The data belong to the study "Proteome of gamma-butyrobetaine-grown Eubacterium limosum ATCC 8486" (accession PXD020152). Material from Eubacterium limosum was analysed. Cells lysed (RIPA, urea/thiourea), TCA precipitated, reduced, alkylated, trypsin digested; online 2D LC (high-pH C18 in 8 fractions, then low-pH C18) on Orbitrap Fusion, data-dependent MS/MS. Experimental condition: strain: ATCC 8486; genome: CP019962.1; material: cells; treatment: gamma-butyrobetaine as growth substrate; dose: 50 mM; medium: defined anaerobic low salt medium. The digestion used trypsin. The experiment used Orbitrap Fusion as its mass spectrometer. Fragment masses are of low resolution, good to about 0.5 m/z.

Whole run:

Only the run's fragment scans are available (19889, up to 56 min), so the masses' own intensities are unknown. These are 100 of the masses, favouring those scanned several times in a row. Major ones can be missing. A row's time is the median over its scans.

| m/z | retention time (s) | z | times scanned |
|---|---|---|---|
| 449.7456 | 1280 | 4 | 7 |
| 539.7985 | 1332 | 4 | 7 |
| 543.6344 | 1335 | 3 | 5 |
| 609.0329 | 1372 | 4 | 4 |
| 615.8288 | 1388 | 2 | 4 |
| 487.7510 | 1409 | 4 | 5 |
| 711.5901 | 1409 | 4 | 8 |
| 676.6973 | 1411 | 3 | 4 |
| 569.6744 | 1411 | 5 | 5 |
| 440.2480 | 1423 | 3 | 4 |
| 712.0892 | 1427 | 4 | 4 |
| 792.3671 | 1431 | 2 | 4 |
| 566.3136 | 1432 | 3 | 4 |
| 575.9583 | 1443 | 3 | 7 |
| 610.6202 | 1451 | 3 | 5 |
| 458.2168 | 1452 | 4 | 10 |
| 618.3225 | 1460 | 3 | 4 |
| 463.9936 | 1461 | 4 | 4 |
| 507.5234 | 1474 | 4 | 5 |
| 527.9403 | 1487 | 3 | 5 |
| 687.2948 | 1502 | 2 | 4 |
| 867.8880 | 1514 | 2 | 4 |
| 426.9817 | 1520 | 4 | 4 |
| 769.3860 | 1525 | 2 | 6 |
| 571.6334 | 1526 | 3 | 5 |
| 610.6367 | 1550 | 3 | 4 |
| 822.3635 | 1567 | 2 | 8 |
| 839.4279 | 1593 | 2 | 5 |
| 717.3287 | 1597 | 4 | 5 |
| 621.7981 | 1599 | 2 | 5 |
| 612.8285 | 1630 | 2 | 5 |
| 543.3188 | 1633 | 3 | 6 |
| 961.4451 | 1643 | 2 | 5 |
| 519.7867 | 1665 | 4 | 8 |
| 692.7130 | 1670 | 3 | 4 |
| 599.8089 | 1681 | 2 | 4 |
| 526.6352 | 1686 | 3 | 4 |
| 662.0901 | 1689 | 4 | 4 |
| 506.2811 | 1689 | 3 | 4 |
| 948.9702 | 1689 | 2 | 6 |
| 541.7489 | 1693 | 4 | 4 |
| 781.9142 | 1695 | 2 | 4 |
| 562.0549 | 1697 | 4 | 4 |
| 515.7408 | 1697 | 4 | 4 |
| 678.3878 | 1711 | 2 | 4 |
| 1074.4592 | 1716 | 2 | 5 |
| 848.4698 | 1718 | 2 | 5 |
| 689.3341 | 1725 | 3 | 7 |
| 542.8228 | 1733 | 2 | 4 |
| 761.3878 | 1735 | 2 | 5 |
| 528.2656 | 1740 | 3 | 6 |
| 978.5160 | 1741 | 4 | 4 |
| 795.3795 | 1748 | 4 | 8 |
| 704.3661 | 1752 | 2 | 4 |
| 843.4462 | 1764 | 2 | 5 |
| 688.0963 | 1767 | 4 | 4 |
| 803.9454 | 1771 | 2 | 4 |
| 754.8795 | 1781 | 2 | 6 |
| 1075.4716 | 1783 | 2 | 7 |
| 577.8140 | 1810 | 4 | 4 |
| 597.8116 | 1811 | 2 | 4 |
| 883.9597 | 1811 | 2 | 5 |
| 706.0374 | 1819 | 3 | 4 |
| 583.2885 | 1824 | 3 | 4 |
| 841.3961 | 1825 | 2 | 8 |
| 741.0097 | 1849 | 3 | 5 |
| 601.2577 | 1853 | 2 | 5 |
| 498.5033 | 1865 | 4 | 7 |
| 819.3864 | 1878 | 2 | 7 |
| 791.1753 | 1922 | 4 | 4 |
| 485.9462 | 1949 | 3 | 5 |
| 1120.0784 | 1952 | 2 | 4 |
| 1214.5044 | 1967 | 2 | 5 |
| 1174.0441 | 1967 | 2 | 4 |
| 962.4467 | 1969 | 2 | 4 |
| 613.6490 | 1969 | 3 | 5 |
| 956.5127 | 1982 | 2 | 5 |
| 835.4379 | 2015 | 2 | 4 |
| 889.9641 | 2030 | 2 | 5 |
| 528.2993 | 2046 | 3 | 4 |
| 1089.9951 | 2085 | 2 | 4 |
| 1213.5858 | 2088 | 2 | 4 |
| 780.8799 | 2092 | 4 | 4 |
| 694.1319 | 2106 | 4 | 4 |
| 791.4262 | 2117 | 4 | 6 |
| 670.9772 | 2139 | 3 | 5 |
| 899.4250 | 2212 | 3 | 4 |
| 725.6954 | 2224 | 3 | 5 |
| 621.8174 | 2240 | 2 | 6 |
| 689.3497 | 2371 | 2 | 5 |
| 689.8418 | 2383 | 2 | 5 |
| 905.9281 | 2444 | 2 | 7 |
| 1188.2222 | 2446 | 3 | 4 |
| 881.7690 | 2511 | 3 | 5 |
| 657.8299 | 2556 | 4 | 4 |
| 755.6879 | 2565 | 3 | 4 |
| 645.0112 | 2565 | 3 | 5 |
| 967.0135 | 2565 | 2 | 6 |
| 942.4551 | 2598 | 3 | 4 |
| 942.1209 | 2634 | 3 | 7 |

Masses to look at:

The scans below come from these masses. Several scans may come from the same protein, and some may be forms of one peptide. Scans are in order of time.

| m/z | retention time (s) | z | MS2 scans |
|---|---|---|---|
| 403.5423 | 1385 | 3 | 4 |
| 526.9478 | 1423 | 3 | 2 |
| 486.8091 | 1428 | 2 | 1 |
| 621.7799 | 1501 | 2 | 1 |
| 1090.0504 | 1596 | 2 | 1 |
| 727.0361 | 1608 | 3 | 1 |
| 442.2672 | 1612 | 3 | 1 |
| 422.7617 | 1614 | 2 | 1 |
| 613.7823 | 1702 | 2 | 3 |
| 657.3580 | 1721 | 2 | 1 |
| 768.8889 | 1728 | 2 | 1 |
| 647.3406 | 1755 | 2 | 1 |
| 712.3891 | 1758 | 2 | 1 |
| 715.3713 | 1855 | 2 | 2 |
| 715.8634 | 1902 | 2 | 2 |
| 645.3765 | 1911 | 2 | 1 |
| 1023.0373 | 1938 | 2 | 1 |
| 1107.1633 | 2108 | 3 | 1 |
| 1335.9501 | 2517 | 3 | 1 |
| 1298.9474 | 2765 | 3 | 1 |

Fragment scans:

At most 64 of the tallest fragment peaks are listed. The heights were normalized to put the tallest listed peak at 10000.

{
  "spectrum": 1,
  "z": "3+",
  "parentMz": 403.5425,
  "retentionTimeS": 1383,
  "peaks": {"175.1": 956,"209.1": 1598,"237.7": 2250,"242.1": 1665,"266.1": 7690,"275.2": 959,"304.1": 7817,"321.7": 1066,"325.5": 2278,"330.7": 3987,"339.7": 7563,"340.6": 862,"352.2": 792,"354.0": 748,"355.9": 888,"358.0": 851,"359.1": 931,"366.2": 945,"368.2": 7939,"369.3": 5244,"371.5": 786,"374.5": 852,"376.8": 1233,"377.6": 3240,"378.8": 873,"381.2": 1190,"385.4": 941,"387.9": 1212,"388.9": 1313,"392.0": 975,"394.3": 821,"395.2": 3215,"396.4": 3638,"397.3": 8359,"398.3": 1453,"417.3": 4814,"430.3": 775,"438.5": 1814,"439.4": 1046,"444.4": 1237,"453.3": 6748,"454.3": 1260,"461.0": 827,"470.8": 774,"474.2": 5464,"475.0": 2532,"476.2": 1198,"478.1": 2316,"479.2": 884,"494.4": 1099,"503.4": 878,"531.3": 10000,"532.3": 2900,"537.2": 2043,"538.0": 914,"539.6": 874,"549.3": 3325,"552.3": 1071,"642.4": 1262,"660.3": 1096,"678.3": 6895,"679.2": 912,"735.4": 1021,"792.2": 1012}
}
Marked peaks:
m/z 175.1: y_1
m/z 266.1: y_5(2+)
m/z 275.2: b_5(2+)
m/z 304.1: y_2
m/z 330.7: y_6(2+)
m/z 339.7: b_6(2+)
m/z 366.2: y_7(2+)
m/z 368.2: b_7(2+)
m/z 417.3: y_3
m/z 453.3: b_9(2+)
m/z 474.2: y_4
m/z 478.1: b_4
m/z 479.2: b_4 13C
m/z 531.3: y_5
m/z 532.3: y_5 13C
m/z 549.3: b_5
m/z 660.3: y_6
m/z 678.3: b_6
m/z 679.2: b_6 13C
m/z 735.4: b_7
m/z 792.2: b_8
Match: KFMAAEGGIER 99%
From: CO-methylating acetyl-CoA synthase (acsB, A0AAC9W319)

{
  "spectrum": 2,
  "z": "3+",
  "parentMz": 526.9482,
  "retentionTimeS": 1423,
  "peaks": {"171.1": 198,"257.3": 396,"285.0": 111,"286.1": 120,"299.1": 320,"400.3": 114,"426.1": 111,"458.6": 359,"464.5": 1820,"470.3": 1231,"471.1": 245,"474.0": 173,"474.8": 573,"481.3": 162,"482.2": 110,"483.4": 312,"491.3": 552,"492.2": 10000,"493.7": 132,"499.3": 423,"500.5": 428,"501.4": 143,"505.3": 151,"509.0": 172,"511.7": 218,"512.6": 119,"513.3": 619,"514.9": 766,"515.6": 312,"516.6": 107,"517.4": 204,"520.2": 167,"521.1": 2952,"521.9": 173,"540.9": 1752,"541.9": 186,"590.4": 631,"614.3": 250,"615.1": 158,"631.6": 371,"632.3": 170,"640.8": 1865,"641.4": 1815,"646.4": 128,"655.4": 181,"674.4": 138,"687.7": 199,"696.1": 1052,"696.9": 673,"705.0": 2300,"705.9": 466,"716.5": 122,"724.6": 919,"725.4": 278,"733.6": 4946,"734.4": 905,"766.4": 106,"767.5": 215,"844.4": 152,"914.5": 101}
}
Marked peaks:
m/z 257.3: y_4(2+)
m/z 299.1: b_3
m/z 470.3: y_12(3+)
m/z 491.3: y_8(2+)
m/z 499.3: b_5
m/z 513.3: y_4
m/z 521.1: prec-H2O(3+)
m/z 540.9: y_9(2+)
m/z 590.4: y_10(2+)
m/z 614.3: y_5
m/z 640.8: y_11(2+)
m/z 696.1: y_12-H2O(2+) or y_12-NH3(2+)
m/z 705.0: y_12(2+)
m/z 724.6: y_13-H2O(2+)
m/z 733.6: y_13(2+)
Match: IGQTVVHDDTPQIR 99%
From: Large ribosomal subunit protein uL30 (rpmD, A0A0U3FNC3)

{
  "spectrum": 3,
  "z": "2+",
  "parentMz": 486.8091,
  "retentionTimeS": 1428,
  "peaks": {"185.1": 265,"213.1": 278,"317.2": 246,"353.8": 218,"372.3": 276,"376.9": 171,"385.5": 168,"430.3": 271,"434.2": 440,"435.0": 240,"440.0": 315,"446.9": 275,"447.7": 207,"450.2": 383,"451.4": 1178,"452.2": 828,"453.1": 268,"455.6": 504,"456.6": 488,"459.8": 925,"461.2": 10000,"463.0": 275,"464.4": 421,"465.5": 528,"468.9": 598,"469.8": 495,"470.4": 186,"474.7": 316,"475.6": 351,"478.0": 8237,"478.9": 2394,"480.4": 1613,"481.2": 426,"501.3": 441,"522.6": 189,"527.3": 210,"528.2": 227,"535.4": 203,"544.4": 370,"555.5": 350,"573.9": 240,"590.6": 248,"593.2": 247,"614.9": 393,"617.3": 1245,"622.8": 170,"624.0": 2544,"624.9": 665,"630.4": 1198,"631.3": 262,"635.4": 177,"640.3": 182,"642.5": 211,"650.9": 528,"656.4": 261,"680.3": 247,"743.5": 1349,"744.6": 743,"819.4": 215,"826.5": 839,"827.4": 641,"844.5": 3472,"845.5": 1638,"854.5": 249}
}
Marked peaks:
m/z 213.1: b_2-NH3
m/z 317.2: y_3
m/z 430.3: y_4
m/z 478.0: prec-H2O(2+)
m/z 501.3: y_5
m/z 630.4: y_6
m/z 631.3: y_6 13C
m/z 656.4: b_6
m/z 743.5: y_7
m/z 744.6: y_7 13C
m/z 826.5: b_8
m/z 844.5: y_8
m/z 845.5: y_8 13C
Match: KTIEALGLK 99%
From: Large ribosomal subunit protein uL30 (rpmD, A0A0U3FNC3)

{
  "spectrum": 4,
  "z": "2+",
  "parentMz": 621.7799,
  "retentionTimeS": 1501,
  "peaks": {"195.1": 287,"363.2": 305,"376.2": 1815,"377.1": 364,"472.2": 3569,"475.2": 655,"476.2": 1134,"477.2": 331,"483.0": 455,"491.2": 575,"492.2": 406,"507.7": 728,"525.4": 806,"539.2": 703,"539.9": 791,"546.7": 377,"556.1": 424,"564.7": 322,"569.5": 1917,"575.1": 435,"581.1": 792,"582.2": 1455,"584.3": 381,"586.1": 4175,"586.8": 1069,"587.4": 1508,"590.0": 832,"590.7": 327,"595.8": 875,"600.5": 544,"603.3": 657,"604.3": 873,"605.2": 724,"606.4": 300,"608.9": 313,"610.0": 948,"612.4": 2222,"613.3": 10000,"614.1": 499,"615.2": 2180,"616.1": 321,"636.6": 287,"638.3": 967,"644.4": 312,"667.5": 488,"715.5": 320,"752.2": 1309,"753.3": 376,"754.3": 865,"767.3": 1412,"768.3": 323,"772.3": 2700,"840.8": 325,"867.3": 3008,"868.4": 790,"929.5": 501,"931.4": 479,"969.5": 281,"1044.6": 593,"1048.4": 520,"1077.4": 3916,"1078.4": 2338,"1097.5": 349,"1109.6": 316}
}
Marked peaks:
m/z 195.1: b_2
m/z 363.2: b_4
m/z 376.2: y_3
m/z 377.1: y_3 13C
m/z 476.2: b_5
m/z 477.2: b_5 13C
m/z 491.2: y_4
m/z 605.2: b_6
m/z 606.4: b_6 13C
m/z 638.3: y_5
m/z 752.2: b_7
m/z 753.3: b_7 13C
m/z 767.3: y_6
m/z 768.3: y_6 13C
m/z 867.3: b_8
m/z 868.4: b_8 13C
m/z 1048.4: y_9
m/z 1077.4: b_10
m/z 1078.4: b_10 13C
Match: GHPALEM(ox)DPIM(ox) 99%
From: CO-methylating acetyl-CoA synthase (acsB, A0AAC9W319)

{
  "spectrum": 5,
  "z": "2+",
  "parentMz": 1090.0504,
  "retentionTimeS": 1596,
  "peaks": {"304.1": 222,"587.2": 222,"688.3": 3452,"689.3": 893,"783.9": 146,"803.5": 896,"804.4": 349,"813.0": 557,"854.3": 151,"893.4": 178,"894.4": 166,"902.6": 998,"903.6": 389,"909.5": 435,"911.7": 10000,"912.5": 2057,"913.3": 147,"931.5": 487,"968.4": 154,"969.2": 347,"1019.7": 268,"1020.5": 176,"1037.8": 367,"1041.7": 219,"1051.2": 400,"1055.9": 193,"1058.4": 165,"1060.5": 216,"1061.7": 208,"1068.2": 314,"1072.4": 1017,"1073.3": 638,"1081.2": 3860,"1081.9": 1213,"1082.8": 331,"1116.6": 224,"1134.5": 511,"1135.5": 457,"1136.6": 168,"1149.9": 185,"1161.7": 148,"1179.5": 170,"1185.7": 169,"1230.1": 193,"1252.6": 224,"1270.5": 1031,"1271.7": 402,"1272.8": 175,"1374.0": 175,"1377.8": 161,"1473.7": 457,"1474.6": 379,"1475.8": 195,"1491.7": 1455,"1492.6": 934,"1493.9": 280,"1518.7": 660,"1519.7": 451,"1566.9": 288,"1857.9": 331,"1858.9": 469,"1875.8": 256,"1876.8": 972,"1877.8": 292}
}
Marked peaks:
m/z 304.1: y_2
m/z 587.2: y_10(2+)
m/z 688.3: y_6
m/z 689.3: y_6 13C
m/z 803.5: y_7
m/z 804.4: y_7 13C
m/z 902.6: y_17-H2O(2+)
m/z 909.5: b_9
m/z 911.7: y_17(2+)
m/z 931.5: y_8
m/z 969.2: y_18(2+)
m/z 1060.5: y_9
m/z 1081.2: prec-H2O(2+)
m/z 1081.9: prec-NH3(2+)
m/z 1252.6: y_11-H2O
m/z 1270.5: y_11
m/z 1271.7: y_11 13C
m/z 1473.7: b_14-H2O
m/z 1491.7: b_14
m/z 1492.6: b_14 13C
m/z 1566.9: y_14
m/z 1857.9: b_18-H2O
m/z 1858.9: b_18-NH3
m/z 1875.8: b_18
Match: ELDPTGPAQPIEKN(deam)GVIDER 98%
From: CO-methylating acetyl-CoA synthase (acsB, A0AAC9W319)

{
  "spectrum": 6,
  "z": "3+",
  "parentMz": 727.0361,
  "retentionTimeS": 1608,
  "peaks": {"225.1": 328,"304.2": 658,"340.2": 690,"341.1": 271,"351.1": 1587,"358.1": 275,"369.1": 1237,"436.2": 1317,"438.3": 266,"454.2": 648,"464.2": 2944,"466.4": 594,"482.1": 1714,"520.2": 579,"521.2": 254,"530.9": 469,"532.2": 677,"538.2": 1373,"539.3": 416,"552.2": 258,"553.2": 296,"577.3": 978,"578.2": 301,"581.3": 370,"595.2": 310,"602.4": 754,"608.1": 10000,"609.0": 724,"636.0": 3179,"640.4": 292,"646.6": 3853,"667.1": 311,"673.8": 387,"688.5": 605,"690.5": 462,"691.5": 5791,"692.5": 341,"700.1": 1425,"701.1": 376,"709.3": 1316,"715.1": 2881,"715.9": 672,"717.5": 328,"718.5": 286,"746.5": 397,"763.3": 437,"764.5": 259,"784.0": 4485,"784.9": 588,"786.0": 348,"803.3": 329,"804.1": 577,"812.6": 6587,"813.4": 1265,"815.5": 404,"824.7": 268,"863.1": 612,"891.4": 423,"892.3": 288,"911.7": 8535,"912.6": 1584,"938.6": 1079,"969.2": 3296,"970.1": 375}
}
Same neutral mass as scan 5, in a different charge state and at about the same time. Shared peaks include that scan's y_2, y_6, y_7, y_17(2+) and y_18(2+).
Marked peaks:
m/z 225.1: b_2-H2O
m/z 304.2: y_2
m/z 340.2: b_3-H2O
m/z 358.1: b_3
m/z 532.2: y_4
m/z 538.2: b_5-H2O
m/z 539.3: b_5-H2O 13C
m/z 595.2: b_6-H2O
m/z 608.1: y_17(3+)
m/z 636.0: y_11(2+)
m/z 646.6: y_18(3+)
m/z 688.5: y_6
m/z 700.1: y_12(2+)
m/z 746.5: b_14(2+)
m/z 763.3: b_8-H2O
m/z 764.5: b_8-H2O 13C
m/z 784.0: y_14(2+)
m/z 803.3: y_7
m/z 812.6: y_15(2+)
m/z 863.1: y_16(2+)
m/z 911.7: y_17(2+)
m/z 938.6: b_18(2+)
m/z 969.2: y_18(2+)
Match: ELDPTGPAQPIEKN(deam)GVIDER 98%
From: CO-methylating acetyl-CoA synthase (acsB, A0AAC9W319)

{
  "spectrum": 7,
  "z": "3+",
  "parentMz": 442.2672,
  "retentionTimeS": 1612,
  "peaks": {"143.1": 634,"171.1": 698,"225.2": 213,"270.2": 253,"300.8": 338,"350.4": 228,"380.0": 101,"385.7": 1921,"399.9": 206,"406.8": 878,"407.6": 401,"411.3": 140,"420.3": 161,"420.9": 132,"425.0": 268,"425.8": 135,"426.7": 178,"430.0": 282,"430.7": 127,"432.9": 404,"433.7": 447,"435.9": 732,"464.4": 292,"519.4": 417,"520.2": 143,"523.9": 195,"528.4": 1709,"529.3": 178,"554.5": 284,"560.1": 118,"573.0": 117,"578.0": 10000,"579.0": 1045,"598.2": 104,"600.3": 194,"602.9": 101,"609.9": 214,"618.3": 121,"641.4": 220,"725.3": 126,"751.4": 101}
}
Marked peaks:
m/z 143.1: a_2
m/z 171.1: b_2
m/z 270.2: b_3
m/z 300.8: y_5(2+)
m/z 350.4: y_6(2+)
m/z 385.7: y_10(3+)
m/z 399.9: y_7(2+)
m/z 464.4: y_8(2+)
m/z 519.4: y_9-H2O(2+)
m/z 528.4: y_9(2+)
m/z 578.0: y_10(2+)
Match: GIVQEVVPLKDK 99%
From: Carboxyl-terminal protease (B2M23_14155, A0AAC9QVR0)

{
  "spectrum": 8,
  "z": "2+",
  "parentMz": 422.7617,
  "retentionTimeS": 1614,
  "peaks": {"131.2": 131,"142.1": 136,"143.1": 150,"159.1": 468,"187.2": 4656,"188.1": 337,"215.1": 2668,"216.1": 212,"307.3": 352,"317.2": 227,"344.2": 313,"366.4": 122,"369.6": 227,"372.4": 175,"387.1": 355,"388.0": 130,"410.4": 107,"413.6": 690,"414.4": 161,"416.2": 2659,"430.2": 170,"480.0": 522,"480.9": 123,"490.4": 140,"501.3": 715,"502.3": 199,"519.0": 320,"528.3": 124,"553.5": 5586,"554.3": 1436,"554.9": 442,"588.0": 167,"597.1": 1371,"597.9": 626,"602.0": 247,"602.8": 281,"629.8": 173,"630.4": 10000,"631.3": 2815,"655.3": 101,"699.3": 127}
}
Against scan 3, this peptide measures about 128.09 Da lighter. Recurring here: scan 3's y_3, y_5 and y_6.
Marked peaks:
m/z 187.2: a_2
m/z 215.1: b_2
m/z 317.2: y_3
m/z 344.2: b_3
m/z 501.3: y_5
m/z 502.3: y_5 13C
m/z 630.4: y_6
m/z 631.3: y_6 13C
Match: TIEALGLK 99%
From: Large ribosomal subunit protein uL30 (rpmD, A0A0U3FNC3)

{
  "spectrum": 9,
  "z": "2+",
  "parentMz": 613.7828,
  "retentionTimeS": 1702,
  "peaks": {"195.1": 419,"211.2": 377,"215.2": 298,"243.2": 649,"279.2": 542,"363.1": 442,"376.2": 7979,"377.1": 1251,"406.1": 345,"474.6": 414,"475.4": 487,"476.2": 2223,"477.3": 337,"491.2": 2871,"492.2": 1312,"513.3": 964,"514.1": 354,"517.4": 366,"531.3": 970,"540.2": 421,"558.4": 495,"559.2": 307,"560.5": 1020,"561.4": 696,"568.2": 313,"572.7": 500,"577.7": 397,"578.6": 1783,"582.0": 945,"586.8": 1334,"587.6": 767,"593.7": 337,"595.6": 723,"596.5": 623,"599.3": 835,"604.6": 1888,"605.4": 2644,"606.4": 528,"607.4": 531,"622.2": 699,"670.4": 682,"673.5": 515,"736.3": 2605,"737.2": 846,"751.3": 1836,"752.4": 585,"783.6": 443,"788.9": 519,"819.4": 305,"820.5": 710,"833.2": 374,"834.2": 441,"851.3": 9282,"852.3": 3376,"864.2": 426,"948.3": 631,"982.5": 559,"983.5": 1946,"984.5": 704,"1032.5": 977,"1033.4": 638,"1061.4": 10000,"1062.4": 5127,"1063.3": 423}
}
Compared with scan 4, the neutral mass is about 15.99 Da lighter. The peaks in common include scan 4's b_2, b_4, b_5, y_3 and y_4. Shifted by that mass: scan 4's b_7 to 736.3, b_8 to 851.3, b_10 to 1061.4, y_5 to 622.2, y_6 to 751.3.
Marked peaks:
m/z 195.1: b_2
m/z 279.2: y_2
m/z 363.1: b_4
m/z 376.2: y_3
m/z 377.1: y_3 13C
m/z 476.2: b_5
m/z 477.3: b_5 13C
m/z 491.2: y_4
m/z 531.3: b_10(2+)
m/z 604.6: prec-H2O(2+)
m/z 622.2: y_5
m/z 736.3: b_7
m/z 737.2: b_7 13C
m/z 751.3: y_6
m/z 752.4: y_6 13C
m/z 851.3: b_8
m/z 852.3: b_8 13C
m/z 948.3: b_9
m/z 1032.5: y_9
m/z 1033.4: y_9 13C
m/z 1061.4: b_10
m/z 1062.4: b_10 13C
Match: GHPALEMDPIM(ox) 99%
From: CO-methylating acetyl-CoA synthase (acsB, A0AAC9W319)

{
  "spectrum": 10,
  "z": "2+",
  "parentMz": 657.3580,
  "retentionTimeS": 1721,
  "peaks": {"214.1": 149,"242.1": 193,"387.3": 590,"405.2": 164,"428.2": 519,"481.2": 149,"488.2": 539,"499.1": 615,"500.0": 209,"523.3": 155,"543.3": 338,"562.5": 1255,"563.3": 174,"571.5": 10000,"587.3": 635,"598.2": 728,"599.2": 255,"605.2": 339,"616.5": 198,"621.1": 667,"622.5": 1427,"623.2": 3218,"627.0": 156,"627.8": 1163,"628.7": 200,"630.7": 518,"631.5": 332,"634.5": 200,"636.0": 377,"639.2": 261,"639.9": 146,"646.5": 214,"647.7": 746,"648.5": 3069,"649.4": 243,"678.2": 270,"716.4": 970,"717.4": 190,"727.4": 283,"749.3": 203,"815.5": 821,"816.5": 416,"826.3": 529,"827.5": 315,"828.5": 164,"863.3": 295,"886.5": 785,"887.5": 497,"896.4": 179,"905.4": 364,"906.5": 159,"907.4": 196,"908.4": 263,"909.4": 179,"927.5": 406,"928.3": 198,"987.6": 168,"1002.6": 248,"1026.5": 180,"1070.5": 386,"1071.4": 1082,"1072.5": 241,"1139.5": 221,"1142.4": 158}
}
Marked peaks:
m/z 387.3: y_3
m/z 428.2: b_5
m/z 488.2: y_4
m/z 499.1: b_6
m/z 500.0: b_6 13C
m/z 562.5: y_11-H2O(2+)
m/z 571.5: y_11(2+)
m/z 587.3: y_5
m/z 598.2: b_7
m/z 599.2: b_7 13C
m/z 648.5: prec-H2O(2+)
m/z 716.4: y_6
m/z 717.4: y_6 13C
m/z 727.4: b_8
m/z 815.5: y_7
m/z 816.5: y_7 13C
m/z 826.3: b_9
m/z 886.5: y_8
m/z 887.5: y_8 13C
m/z 927.5: b_10
m/z 1139.5: b_12
Match: GDPGTAVEVTVLR 99%
From: Carboxyl-terminal protease (B2M23_14155, A0AAC9QVR0)

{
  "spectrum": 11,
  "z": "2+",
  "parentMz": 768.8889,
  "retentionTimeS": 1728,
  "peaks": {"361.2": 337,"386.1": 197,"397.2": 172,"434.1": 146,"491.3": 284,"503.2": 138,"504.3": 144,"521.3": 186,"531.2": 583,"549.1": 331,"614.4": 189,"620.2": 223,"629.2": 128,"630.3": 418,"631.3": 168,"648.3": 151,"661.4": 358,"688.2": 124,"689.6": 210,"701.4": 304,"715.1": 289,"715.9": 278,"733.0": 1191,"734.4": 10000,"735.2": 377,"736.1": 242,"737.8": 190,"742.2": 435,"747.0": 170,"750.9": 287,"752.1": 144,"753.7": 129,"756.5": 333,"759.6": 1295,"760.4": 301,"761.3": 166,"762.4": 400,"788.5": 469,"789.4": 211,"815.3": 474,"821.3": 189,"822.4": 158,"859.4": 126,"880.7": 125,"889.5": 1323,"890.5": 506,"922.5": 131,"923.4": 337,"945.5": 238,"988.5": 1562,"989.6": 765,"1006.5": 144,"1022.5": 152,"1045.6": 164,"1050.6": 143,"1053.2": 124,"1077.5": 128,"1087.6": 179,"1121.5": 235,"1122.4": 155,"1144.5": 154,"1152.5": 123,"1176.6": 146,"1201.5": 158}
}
Marked peaks:
m/z 361.2: y_3
m/z 549.1: b_6
m/z 620.2: a_7
m/z 701.4: y_7
m/z 759.6: prec-H2O(2+)
m/z 788.5: y_8
m/z 789.4: y_8 13C
m/z 889.5: y_9
m/z 988.5: y_10
Match: YN(deam)GGGVVTSAVAVADR 95%
From: Carboxyl-terminal protease (B2M23_14155, A0AAC9QVR0)

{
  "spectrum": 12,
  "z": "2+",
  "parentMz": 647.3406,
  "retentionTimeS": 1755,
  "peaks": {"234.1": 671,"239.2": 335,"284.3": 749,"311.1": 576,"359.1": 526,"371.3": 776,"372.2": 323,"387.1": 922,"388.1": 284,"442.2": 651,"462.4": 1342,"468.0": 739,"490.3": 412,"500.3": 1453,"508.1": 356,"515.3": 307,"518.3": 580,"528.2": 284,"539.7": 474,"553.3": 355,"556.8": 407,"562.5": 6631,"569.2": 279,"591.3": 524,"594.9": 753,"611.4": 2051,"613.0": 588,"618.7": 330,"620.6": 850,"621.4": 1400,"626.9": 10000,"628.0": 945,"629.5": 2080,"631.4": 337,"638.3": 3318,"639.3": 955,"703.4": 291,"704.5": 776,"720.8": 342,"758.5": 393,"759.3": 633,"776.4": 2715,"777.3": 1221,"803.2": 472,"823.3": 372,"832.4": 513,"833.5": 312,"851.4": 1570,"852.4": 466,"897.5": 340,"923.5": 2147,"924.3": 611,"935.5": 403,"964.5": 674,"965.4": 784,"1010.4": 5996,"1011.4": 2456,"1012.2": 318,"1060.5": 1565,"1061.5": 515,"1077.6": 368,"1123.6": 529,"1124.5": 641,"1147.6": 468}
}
Marked peaks:
m/z 234.1: y_2
m/z 284.3: b_3
m/z 371.3: b_4
m/z 462.4: y_8(2+) or y_4
m/z 490.3: a_5
m/z 500.3: b_5-H2O
m/z 518.3: b_5
m/z 562.5: y_10(2+)
m/z 591.3: y_5
m/z 638.3: prec-H2O(2+)
m/z 703.4: b_7
m/z 759.3: y_7-NH3
m/z 776.4: y_7
m/z 777.3: y_7 13C
m/z 832.4: b_8
m/z 833.5: b_8 13C
m/z 923.5: y_8
m/z 924.3: y_8 13C
m/z 1010.4: y_9
m/z 1011.4: y_9 13C
m/z 1060.5: b_10
m/z 1061.5: b_10 13C
m/z 1123.6: y_10
m/z 1147.6: b_11
Match: GIISFQGEDISK 99%
From: ABC transporter ATP-binding protein (B2M23_08760, A0A0U3FYU8)

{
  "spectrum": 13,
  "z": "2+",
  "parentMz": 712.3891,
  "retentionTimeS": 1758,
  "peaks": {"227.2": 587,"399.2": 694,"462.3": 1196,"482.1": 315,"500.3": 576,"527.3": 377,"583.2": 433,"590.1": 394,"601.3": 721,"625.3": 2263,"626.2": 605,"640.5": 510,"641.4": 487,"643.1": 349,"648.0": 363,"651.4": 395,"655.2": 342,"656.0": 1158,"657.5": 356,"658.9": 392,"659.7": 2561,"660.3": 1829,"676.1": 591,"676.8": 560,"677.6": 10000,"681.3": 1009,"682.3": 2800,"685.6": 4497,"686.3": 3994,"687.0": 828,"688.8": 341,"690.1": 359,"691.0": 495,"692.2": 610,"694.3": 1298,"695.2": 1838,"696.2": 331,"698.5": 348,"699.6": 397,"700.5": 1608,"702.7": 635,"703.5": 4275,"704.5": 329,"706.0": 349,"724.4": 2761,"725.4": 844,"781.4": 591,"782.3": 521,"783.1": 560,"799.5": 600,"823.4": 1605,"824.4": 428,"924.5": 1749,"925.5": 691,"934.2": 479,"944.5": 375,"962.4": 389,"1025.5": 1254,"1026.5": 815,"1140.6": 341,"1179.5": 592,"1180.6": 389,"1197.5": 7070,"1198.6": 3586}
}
Marked peaks:
m/z 227.2: b_2
m/z 399.2: b_4
m/z 462.3: y_4
m/z 500.3: b_5
m/z 601.3: b_6
m/z 625.3: y_5
m/z 626.2: y_5 13C
m/z 656.0: y_12(2+)
m/z 682.3: b_7-H2O
m/z 700.5: b_7
m/z 703.5: prec-H2O(2+)
m/z 724.4: y_6
m/z 725.4: y_6 13C
m/z 781.4: b_8-H2O
m/z 799.5: b_8
m/z 823.4: y_7
m/z 824.4: y_7 13C
m/z 924.5: y_8
m/z 925.5: y_8 13C
m/z 944.5: b_9-H2O
m/z 962.4: b_9
m/z 1025.5: y_9
m/z 1026.5: y_9 13C
m/z 1140.6: y_10
m/z 1179.5: y_11-H2O
m/z 1197.5: y_11
m/z 1198.6: y_11 13C
Match: LLGDTTVVYTVDK 99%
From: Carboxyl-terminal protease (B2M23_14155, A0AAC9QVR0)

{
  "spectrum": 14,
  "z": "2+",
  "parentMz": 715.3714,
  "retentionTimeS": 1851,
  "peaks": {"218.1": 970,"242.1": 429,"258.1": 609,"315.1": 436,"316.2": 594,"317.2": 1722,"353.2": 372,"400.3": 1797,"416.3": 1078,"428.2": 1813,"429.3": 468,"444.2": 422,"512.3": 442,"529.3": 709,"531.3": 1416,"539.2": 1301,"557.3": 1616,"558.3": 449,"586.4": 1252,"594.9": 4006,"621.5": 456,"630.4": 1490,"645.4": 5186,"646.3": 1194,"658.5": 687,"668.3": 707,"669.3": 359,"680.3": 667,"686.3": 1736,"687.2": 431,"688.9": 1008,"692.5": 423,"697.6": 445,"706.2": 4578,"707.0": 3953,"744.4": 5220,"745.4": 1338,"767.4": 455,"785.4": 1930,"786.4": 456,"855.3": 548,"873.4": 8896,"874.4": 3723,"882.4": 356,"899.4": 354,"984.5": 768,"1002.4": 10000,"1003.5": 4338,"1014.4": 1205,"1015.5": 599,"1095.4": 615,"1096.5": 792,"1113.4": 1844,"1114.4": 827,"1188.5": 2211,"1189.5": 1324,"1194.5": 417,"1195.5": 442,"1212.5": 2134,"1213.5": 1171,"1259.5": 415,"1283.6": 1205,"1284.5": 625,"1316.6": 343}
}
Marked peaks:
m/z 218.1: y_2
m/z 242.1: b_3
m/z 317.2: y_3
m/z 400.3: a_4
m/z 416.3: y_4
m/z 428.2: b_4
m/z 429.3: b_4 13C
m/z 529.3: a_5
m/z 531.3: y_5
m/z 539.2: b_5-H2O
m/z 557.3: b_5
m/z 558.3: b_5 13C
m/z 594.9: y_10(2+)
m/z 630.4: y_11(2+)
m/z 645.4: y_6
m/z 646.3: y_6 13C
m/z 668.3: b_6-H2O
m/z 686.3: b_6
m/z 687.2: b_6 13C
m/z 706.2: prec-H2O(2+)
m/z 744.4: y_7
m/z 745.4: y_7 13C
m/z 767.4: b_7-H2O
m/z 785.4: b_7
m/z 786.4: b_7 13C
m/z 873.4: y_8
m/z 874.4: y_8 13C
m/z 882.4: b_8-NH3
m/z 899.4: b_8
m/z 984.5: y_9-H2O
m/z 1002.4: y_9
m/z 1003.5: y_9 13C
m/z 1014.4: b_9
m/z 1015.5: b_9 13C
m/z 1095.4: b_10-H2O
m/z 1096.5: b_10-NH3
m/z 1113.4: b_10
m/z 1114.4: b_10 13C
m/z 1188.5: y_10
m/z 1189.5: y_10 13C
m/z 1194.5: b_11-H2O
m/z 1195.5: b_11-NH3
m/z 1212.5: b_11
m/z 1213.5: b_11 13C
m/z 1259.5: y_11
m/z 1283.6: b_12
m/z 1284.5: b_12 13C
m/z 1316.6: y_12
Match: LGAWEEVNDVVAK 99%
From: CO-methylating acetyl-CoA synthase (acsB, A0AAC9W319)

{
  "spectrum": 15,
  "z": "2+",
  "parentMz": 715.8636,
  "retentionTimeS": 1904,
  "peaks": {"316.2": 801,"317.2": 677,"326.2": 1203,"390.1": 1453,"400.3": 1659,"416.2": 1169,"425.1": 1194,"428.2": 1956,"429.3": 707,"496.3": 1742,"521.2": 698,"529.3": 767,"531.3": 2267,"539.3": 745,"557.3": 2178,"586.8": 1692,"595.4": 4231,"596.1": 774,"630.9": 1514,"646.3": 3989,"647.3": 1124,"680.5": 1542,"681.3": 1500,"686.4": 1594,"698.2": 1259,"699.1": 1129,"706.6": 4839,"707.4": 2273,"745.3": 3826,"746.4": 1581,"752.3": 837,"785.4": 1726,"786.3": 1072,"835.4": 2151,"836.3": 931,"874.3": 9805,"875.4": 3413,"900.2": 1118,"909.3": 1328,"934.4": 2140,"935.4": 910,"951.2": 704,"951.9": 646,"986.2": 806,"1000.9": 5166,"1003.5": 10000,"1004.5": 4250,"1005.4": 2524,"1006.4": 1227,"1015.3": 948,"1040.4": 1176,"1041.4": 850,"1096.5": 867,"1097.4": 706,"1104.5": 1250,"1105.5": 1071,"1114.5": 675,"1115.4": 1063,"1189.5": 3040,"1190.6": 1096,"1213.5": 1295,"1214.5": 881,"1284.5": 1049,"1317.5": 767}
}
Compared with scan 14, this peptide measures about 0.98 Da heavier. Recurring here: that scan's b_5, b_6, b_7, y_3, y_4, y_5, y_10(2+) and y_11(2+).
Marked peaks:
m/z 317.2: y_3
m/z 400.3: a_4
m/z 416.2: y_4
m/z 428.2: b_4
m/z 429.3: b_4 13C
m/z 529.3: a_5
m/z 531.3: y_5
m/z 539.3: b_5-H2O
m/z 557.3: b_5
m/z 595.4: y_10(2+)
m/z 630.9: y_11(2+)
m/z 646.3: y_6
m/z 647.3: y_6 13C
m/z 686.4: b_6
m/z 706.6: prec-H2O(2+)
m/z 745.3: y_7
m/z 746.4: y_7 13C
m/z 785.4: b_7
m/z 786.3: b_7 13C
m/z 874.3: y_8
m/z 875.4: y_8 13C
m/z 900.2: b_8
m/z 1003.5: y_9
m/z 1004.5: y_9 13C
m/z 1015.3: b_9
m/z 1096.5: b_10-H2O
m/z 1114.5: b_10
m/z 1189.5: y_10
m/z 1190.6: y_10 13C
m/z 1213.5: b_11
m/z 1214.5: b_11 13C
m/z 1284.5: b_12
m/z 1317.5: y_12
Match: LGAWEEVN(deam)DVVAK 99%
From: CO-methylating acetyl-CoA synthase (acsB, A0AAC9W319)

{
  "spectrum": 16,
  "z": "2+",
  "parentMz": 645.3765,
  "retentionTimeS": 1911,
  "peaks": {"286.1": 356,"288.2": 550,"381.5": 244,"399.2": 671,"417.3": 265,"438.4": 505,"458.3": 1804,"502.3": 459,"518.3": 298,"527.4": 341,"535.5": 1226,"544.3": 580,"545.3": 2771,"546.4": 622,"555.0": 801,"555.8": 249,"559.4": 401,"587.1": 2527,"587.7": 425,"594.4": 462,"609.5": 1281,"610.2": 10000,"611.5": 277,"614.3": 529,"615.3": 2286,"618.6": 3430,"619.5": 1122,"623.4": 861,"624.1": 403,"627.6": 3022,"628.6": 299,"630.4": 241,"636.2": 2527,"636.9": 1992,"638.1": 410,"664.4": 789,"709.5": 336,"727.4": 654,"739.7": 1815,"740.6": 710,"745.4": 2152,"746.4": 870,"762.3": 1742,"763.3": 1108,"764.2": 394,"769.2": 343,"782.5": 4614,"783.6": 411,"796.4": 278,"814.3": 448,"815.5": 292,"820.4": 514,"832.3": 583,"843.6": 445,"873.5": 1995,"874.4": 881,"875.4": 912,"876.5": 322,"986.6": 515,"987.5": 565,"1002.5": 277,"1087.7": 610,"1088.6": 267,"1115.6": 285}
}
Marked peaks:
m/z 286.1: b_3-H2O
m/z 288.2: y_2
m/z 399.2: b_4-H2O
m/z 417.3: b_4
m/z 458.3: y_4
m/z 535.5: y_10-H2O(2+)
m/z 544.3: y_10(2+)
m/z 545.3: b_5 or y_5
m/z 636.2: prec-H2O(2+)
m/z 745.4: y_7 or b_7
m/z 873.5: y_8
m/z 874.4: y_8 13C
m/z 986.6: y_9
m/z 1002.5: b_10
m/z 1115.6: b_11
Match: TTTLQTVSGLLR 99%
From: ABC transporter ATP-binding protein (B2M23_08760, A0A0U3FYU8)

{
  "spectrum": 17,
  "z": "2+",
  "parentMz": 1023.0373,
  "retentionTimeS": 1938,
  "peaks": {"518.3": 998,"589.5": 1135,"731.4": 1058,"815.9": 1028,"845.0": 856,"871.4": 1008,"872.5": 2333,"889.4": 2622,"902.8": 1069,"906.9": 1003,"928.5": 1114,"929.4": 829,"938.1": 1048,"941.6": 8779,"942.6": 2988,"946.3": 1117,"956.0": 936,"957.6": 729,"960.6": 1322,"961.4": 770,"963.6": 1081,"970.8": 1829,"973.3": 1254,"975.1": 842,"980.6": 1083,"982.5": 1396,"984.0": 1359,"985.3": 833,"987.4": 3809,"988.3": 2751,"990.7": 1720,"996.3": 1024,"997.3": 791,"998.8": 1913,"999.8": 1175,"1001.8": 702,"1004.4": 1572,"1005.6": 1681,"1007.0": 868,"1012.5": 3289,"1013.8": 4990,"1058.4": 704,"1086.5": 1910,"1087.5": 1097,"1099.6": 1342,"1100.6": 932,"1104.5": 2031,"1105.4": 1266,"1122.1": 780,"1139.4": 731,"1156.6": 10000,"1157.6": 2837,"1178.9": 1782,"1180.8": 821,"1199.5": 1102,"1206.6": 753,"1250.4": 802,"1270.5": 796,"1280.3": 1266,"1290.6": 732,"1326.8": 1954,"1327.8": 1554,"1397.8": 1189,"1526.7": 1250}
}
Marked peaks:
m/z 518.3: y_5
m/z 731.4: y_8
m/z 871.4: b_9-H2O
m/z 872.5: b_9-NH3
m/z 889.4: b_9
m/z 928.5: b_10-H2O
m/z 938.1: y_20(2+)
m/z 941.6: y_10
m/z 942.6: y_10 13C
m/z 1012.5: y_11
m/z 1013.8: prec-H2O(2+)
m/z 1086.5: b_12-H2O
m/z 1099.6: y_12
m/z 1100.6: y_12 13C
m/z 1104.5: b_12
m/z 1105.4: b_12 13C
m/z 1156.6: y_13
m/z 1157.6: y_13 13C
m/z 1326.8: y_15
m/z 1327.8: y_15 13C
m/z 1397.8: y_16
m/z 1526.7: y_17
Match: GIFSNEAGLGSAPIAAAAAQTK 99%
From: Sodium:alanine symporter family protein (PTZ04_00235, A0ABT5UIV9)

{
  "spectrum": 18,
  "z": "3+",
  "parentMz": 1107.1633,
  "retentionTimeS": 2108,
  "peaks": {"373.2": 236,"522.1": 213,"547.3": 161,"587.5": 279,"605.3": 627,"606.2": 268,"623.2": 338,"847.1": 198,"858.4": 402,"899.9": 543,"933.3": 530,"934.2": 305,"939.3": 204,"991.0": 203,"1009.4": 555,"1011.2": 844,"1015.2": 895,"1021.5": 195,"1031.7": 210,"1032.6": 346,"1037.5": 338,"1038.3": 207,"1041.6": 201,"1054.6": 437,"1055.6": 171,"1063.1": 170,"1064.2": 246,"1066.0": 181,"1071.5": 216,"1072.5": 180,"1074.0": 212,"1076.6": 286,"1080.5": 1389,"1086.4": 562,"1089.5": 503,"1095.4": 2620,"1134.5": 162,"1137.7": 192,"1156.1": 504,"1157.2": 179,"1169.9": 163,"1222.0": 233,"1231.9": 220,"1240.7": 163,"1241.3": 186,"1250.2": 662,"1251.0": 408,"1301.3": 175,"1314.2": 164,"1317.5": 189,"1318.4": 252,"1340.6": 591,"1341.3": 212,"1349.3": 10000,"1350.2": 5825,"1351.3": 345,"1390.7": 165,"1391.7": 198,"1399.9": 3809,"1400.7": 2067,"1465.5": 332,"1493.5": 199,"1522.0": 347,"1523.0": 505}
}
Marked peaks:
m/z 373.2: b_4-H2O
m/z 522.1: b_5
m/z 605.3: b_6-H2O
m/z 606.2: b_6-H2O 13C
m/z 623.2: b_6
m/z 858.4: y_8
m/z 939.3: y_19(2+)
m/z 1009.4: b_10
m/z 1015.2: y_31(3+)
m/z 1156.1: y_23(2+)
m/z 1250.2: y_25(2+)
m/z 1349.3: y_27(2+)
m/z 1399.9: y_28(2+)
m/z 1465.5: y_29(2+)
Match: EFGGMTPTGMTFGELASM(ox)TGGGVQTPGFMGHGR 80%; EFGGMTPTGMTFGELASMTGGGVQTPGFM(ox)GHGR 5%
The site of the modification is ambiguous.
From: CO-methylating acetyl-CoA synthase (acsB, A0AAC9W319)

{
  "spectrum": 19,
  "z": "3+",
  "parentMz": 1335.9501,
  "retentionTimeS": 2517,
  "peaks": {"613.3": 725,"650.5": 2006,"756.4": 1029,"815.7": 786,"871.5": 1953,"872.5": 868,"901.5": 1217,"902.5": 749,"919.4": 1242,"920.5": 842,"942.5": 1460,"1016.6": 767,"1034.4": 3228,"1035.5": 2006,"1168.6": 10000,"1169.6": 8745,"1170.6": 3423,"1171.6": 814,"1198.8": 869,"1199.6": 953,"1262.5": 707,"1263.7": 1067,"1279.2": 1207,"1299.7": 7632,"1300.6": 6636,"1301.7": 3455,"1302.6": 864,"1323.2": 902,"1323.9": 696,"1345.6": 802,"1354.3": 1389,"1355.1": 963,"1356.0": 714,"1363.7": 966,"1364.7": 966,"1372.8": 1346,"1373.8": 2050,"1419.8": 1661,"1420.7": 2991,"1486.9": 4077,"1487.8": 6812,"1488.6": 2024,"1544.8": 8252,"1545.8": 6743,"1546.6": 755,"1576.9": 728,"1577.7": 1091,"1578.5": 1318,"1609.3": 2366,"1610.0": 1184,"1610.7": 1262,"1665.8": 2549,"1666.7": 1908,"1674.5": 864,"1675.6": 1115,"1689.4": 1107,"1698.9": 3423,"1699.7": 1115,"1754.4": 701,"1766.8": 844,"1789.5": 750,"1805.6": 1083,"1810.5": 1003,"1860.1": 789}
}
Marked peaks:
m/z 650.5: y_12(2+)
m/z 756.4: y_7
m/z 815.7: y_15(2+)
m/z 871.5: y_8
m/z 872.5: y_8 13C
m/z 901.5: b_8-H2O
m/z 902.5: b_8-H2O 13C
m/z 919.4: b_8
m/z 920.5: b_8 13C
m/z 942.5: y_9
m/z 1034.4: b_9
m/z 1035.5: b_9 13C
m/z 1168.6: y_11
m/z 1169.6: y_11 13C
m/z 1198.8: y_21(2+)
m/z 1262.5: b_11
m/z 1299.7: y_12
m/z 1300.6: y_12 13C
m/z 1345.6: b_12-H2O
m/z 1354.3: b_23(2+)
m/z 1363.7: b_12
m/z 1372.8: y_24(2+)
m/z 1419.8: b_24(2+)
m/z 1486.9: y_26(2+)
m/z 1610.7: b_14
Match: VTLYSILEDPMTSC(cam)GC(cam)FEC(cam)IC(cam)GIMPEAN(deam)GVVIVNR 85%
From: CO-methylating acetyl-CoA synthase (acsB, A0AAC9W319)

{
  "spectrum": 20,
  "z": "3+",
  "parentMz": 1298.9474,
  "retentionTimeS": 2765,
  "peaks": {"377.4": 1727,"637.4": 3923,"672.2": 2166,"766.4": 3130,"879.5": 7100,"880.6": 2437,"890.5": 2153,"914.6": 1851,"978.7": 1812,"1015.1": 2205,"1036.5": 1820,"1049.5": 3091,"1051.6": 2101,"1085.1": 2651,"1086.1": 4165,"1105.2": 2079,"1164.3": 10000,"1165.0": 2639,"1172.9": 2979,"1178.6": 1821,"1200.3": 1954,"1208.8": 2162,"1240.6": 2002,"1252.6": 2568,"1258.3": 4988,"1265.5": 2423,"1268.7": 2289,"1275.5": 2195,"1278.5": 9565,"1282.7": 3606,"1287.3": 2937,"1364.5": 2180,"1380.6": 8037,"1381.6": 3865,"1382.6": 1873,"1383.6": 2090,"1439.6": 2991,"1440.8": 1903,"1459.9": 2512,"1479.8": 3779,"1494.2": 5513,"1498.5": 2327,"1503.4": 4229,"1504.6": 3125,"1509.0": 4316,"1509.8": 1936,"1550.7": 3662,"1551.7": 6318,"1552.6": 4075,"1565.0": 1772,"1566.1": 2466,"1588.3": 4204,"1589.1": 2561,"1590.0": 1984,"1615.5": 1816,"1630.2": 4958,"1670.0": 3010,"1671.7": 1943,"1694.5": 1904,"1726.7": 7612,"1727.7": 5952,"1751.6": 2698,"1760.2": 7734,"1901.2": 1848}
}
Marked peaks:
m/z 637.4: y_5
m/z 766.4: y_6
m/z 879.5: y_7
m/z 880.6: y_7 13C
m/z 890.5: b_8
m/z 1049.5: y_9
m/z 1085.1: y_19(2+)
m/z 1164.3: b_20-H2O(2+)
m/z 1172.9: b_20(2+)
m/z 1178.6: y_10
m/z 1200.3: y_21(2+)
m/z 1208.8: b_21(2+)
m/z 1252.6: a_11
m/z 1258.3: b_22(2+)
m/z 1265.5: y_11
m/z 1364.5: b_12-NH3
m/z 1380.6: y_12
m/z 1479.8: y_13
m/z 1503.4: y_26(2+)
m/z 1509.0: b_27(2+)
m/z 1550.7: y_14
m/z 1588.3: y_28(2+)
m/z 1630.2: b_29(2+)
m/z 1670.0: y_29(2+)
m/z 1694.5: b_30-H2O(2+)
m/z 1726.7: b_15 or y_30(2+)
m/z 1760.2: b_31(2+)
Match: SVQELYGIENFTDMVC(cam)DETIAVDSEAVLEFLTEK 99%
From: CO-methylating acetyl-CoA synthase (acsB, A0AAC9W319)

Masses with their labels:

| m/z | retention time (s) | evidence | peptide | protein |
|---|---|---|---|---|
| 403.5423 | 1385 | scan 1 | KFMAAEGGIER | acsB |
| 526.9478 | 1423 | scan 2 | IGQTVVHDDTPQIR | rpmD |
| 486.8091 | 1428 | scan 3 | KTIEALGLK | rpmD |
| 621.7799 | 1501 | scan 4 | GHPALEM(ox)DPIM(ox) | acsB |
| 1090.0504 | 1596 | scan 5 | ELDPTGPAQPIEKN(deam)GVIDER | acsB |
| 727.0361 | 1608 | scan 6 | ELDPTGPAQPIEKN(deam)GVIDER | acsB |
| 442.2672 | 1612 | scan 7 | GIVQEVVPLKDK | Carboxyl-terminal protease (A0AAC9QVR0) |
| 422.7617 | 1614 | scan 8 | TIEALGLK | rpmD |
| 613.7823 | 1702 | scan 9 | GHPALEMDPIM(ox) | acsB |
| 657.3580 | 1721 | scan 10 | GDPGTAVEVTVLR | Carboxyl-terminal protease (A0AAC9QVR0) |
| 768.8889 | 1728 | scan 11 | YN(deam)GGGVVTSAVAVADR | Carboxyl-terminal protease (A0AAC9QVR0) |
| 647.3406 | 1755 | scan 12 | GIISFQGEDISK | ABC transporter ATP-binding protein (A0A0U3FYU8) |
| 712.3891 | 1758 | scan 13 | LLGDTTVVYTVDK | Carboxyl-terminal protease (A0AAC9QVR0) |
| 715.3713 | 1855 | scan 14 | LGAWEEVNDVVAK | acsB |
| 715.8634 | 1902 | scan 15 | LGAWEEVN(deam)DVVAK | acsB |
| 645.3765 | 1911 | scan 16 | TTTLQTVSGLLR | ABC transporter ATP-binding protein (A0A0U3FYU8) |
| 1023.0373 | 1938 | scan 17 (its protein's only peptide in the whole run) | GIFSNEAGLGSAPIAAAAAQTK | Sodium:alanine symporter family protein (A0ABT5UIV9) (rests on one peptide) |
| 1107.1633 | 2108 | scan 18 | EFGGMTPTGMTFGELASM(ox)TGGGVQTPGFMGHGR (site uncertain) | acsB |
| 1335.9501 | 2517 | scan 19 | VTLYSILEDPMTSC(cam)GC(cam)FEC(cam)IC(cam)GIMPEAN(deam)GVVIVNR | acsB |
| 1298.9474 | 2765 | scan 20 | SVQELYGIENFTDMVC(cam)DETIAVDSEAVLEFLTEK | acsB |

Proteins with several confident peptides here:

- Scans 1, 4, 5, 6, 9, 14, 15, 18, 19 and 20: 7 peptides of CO-methylating acetyl-CoA synthase (acsB, A0AAC9W319). These scans cover residues 527-559, 568-635, 642-652 and 671-715 of its 715 residues.
- Scans 2, 3 and 8: 3 peptides of Large ribosomal subunit protein uL30 (rpmD, A0A0U3FNC3). These scans cover residues 22-30 and 32-45 of its 60 residues.
- Scans 7, 10, 11 and 13: 4 peptides of Carboxyl-terminal protease (B2M23_14155, A0AAC9QVR0). These scans cover residues 170-182, 246-274 and 329-340 of its 399 residues.
- Scans 12 and 16: 2 peptides of ABC transporter ATP-binding protein (B2M23_08760, A0A0U3FYU8). These scans cover residues 41-52 and 56-67 of its 234 residues.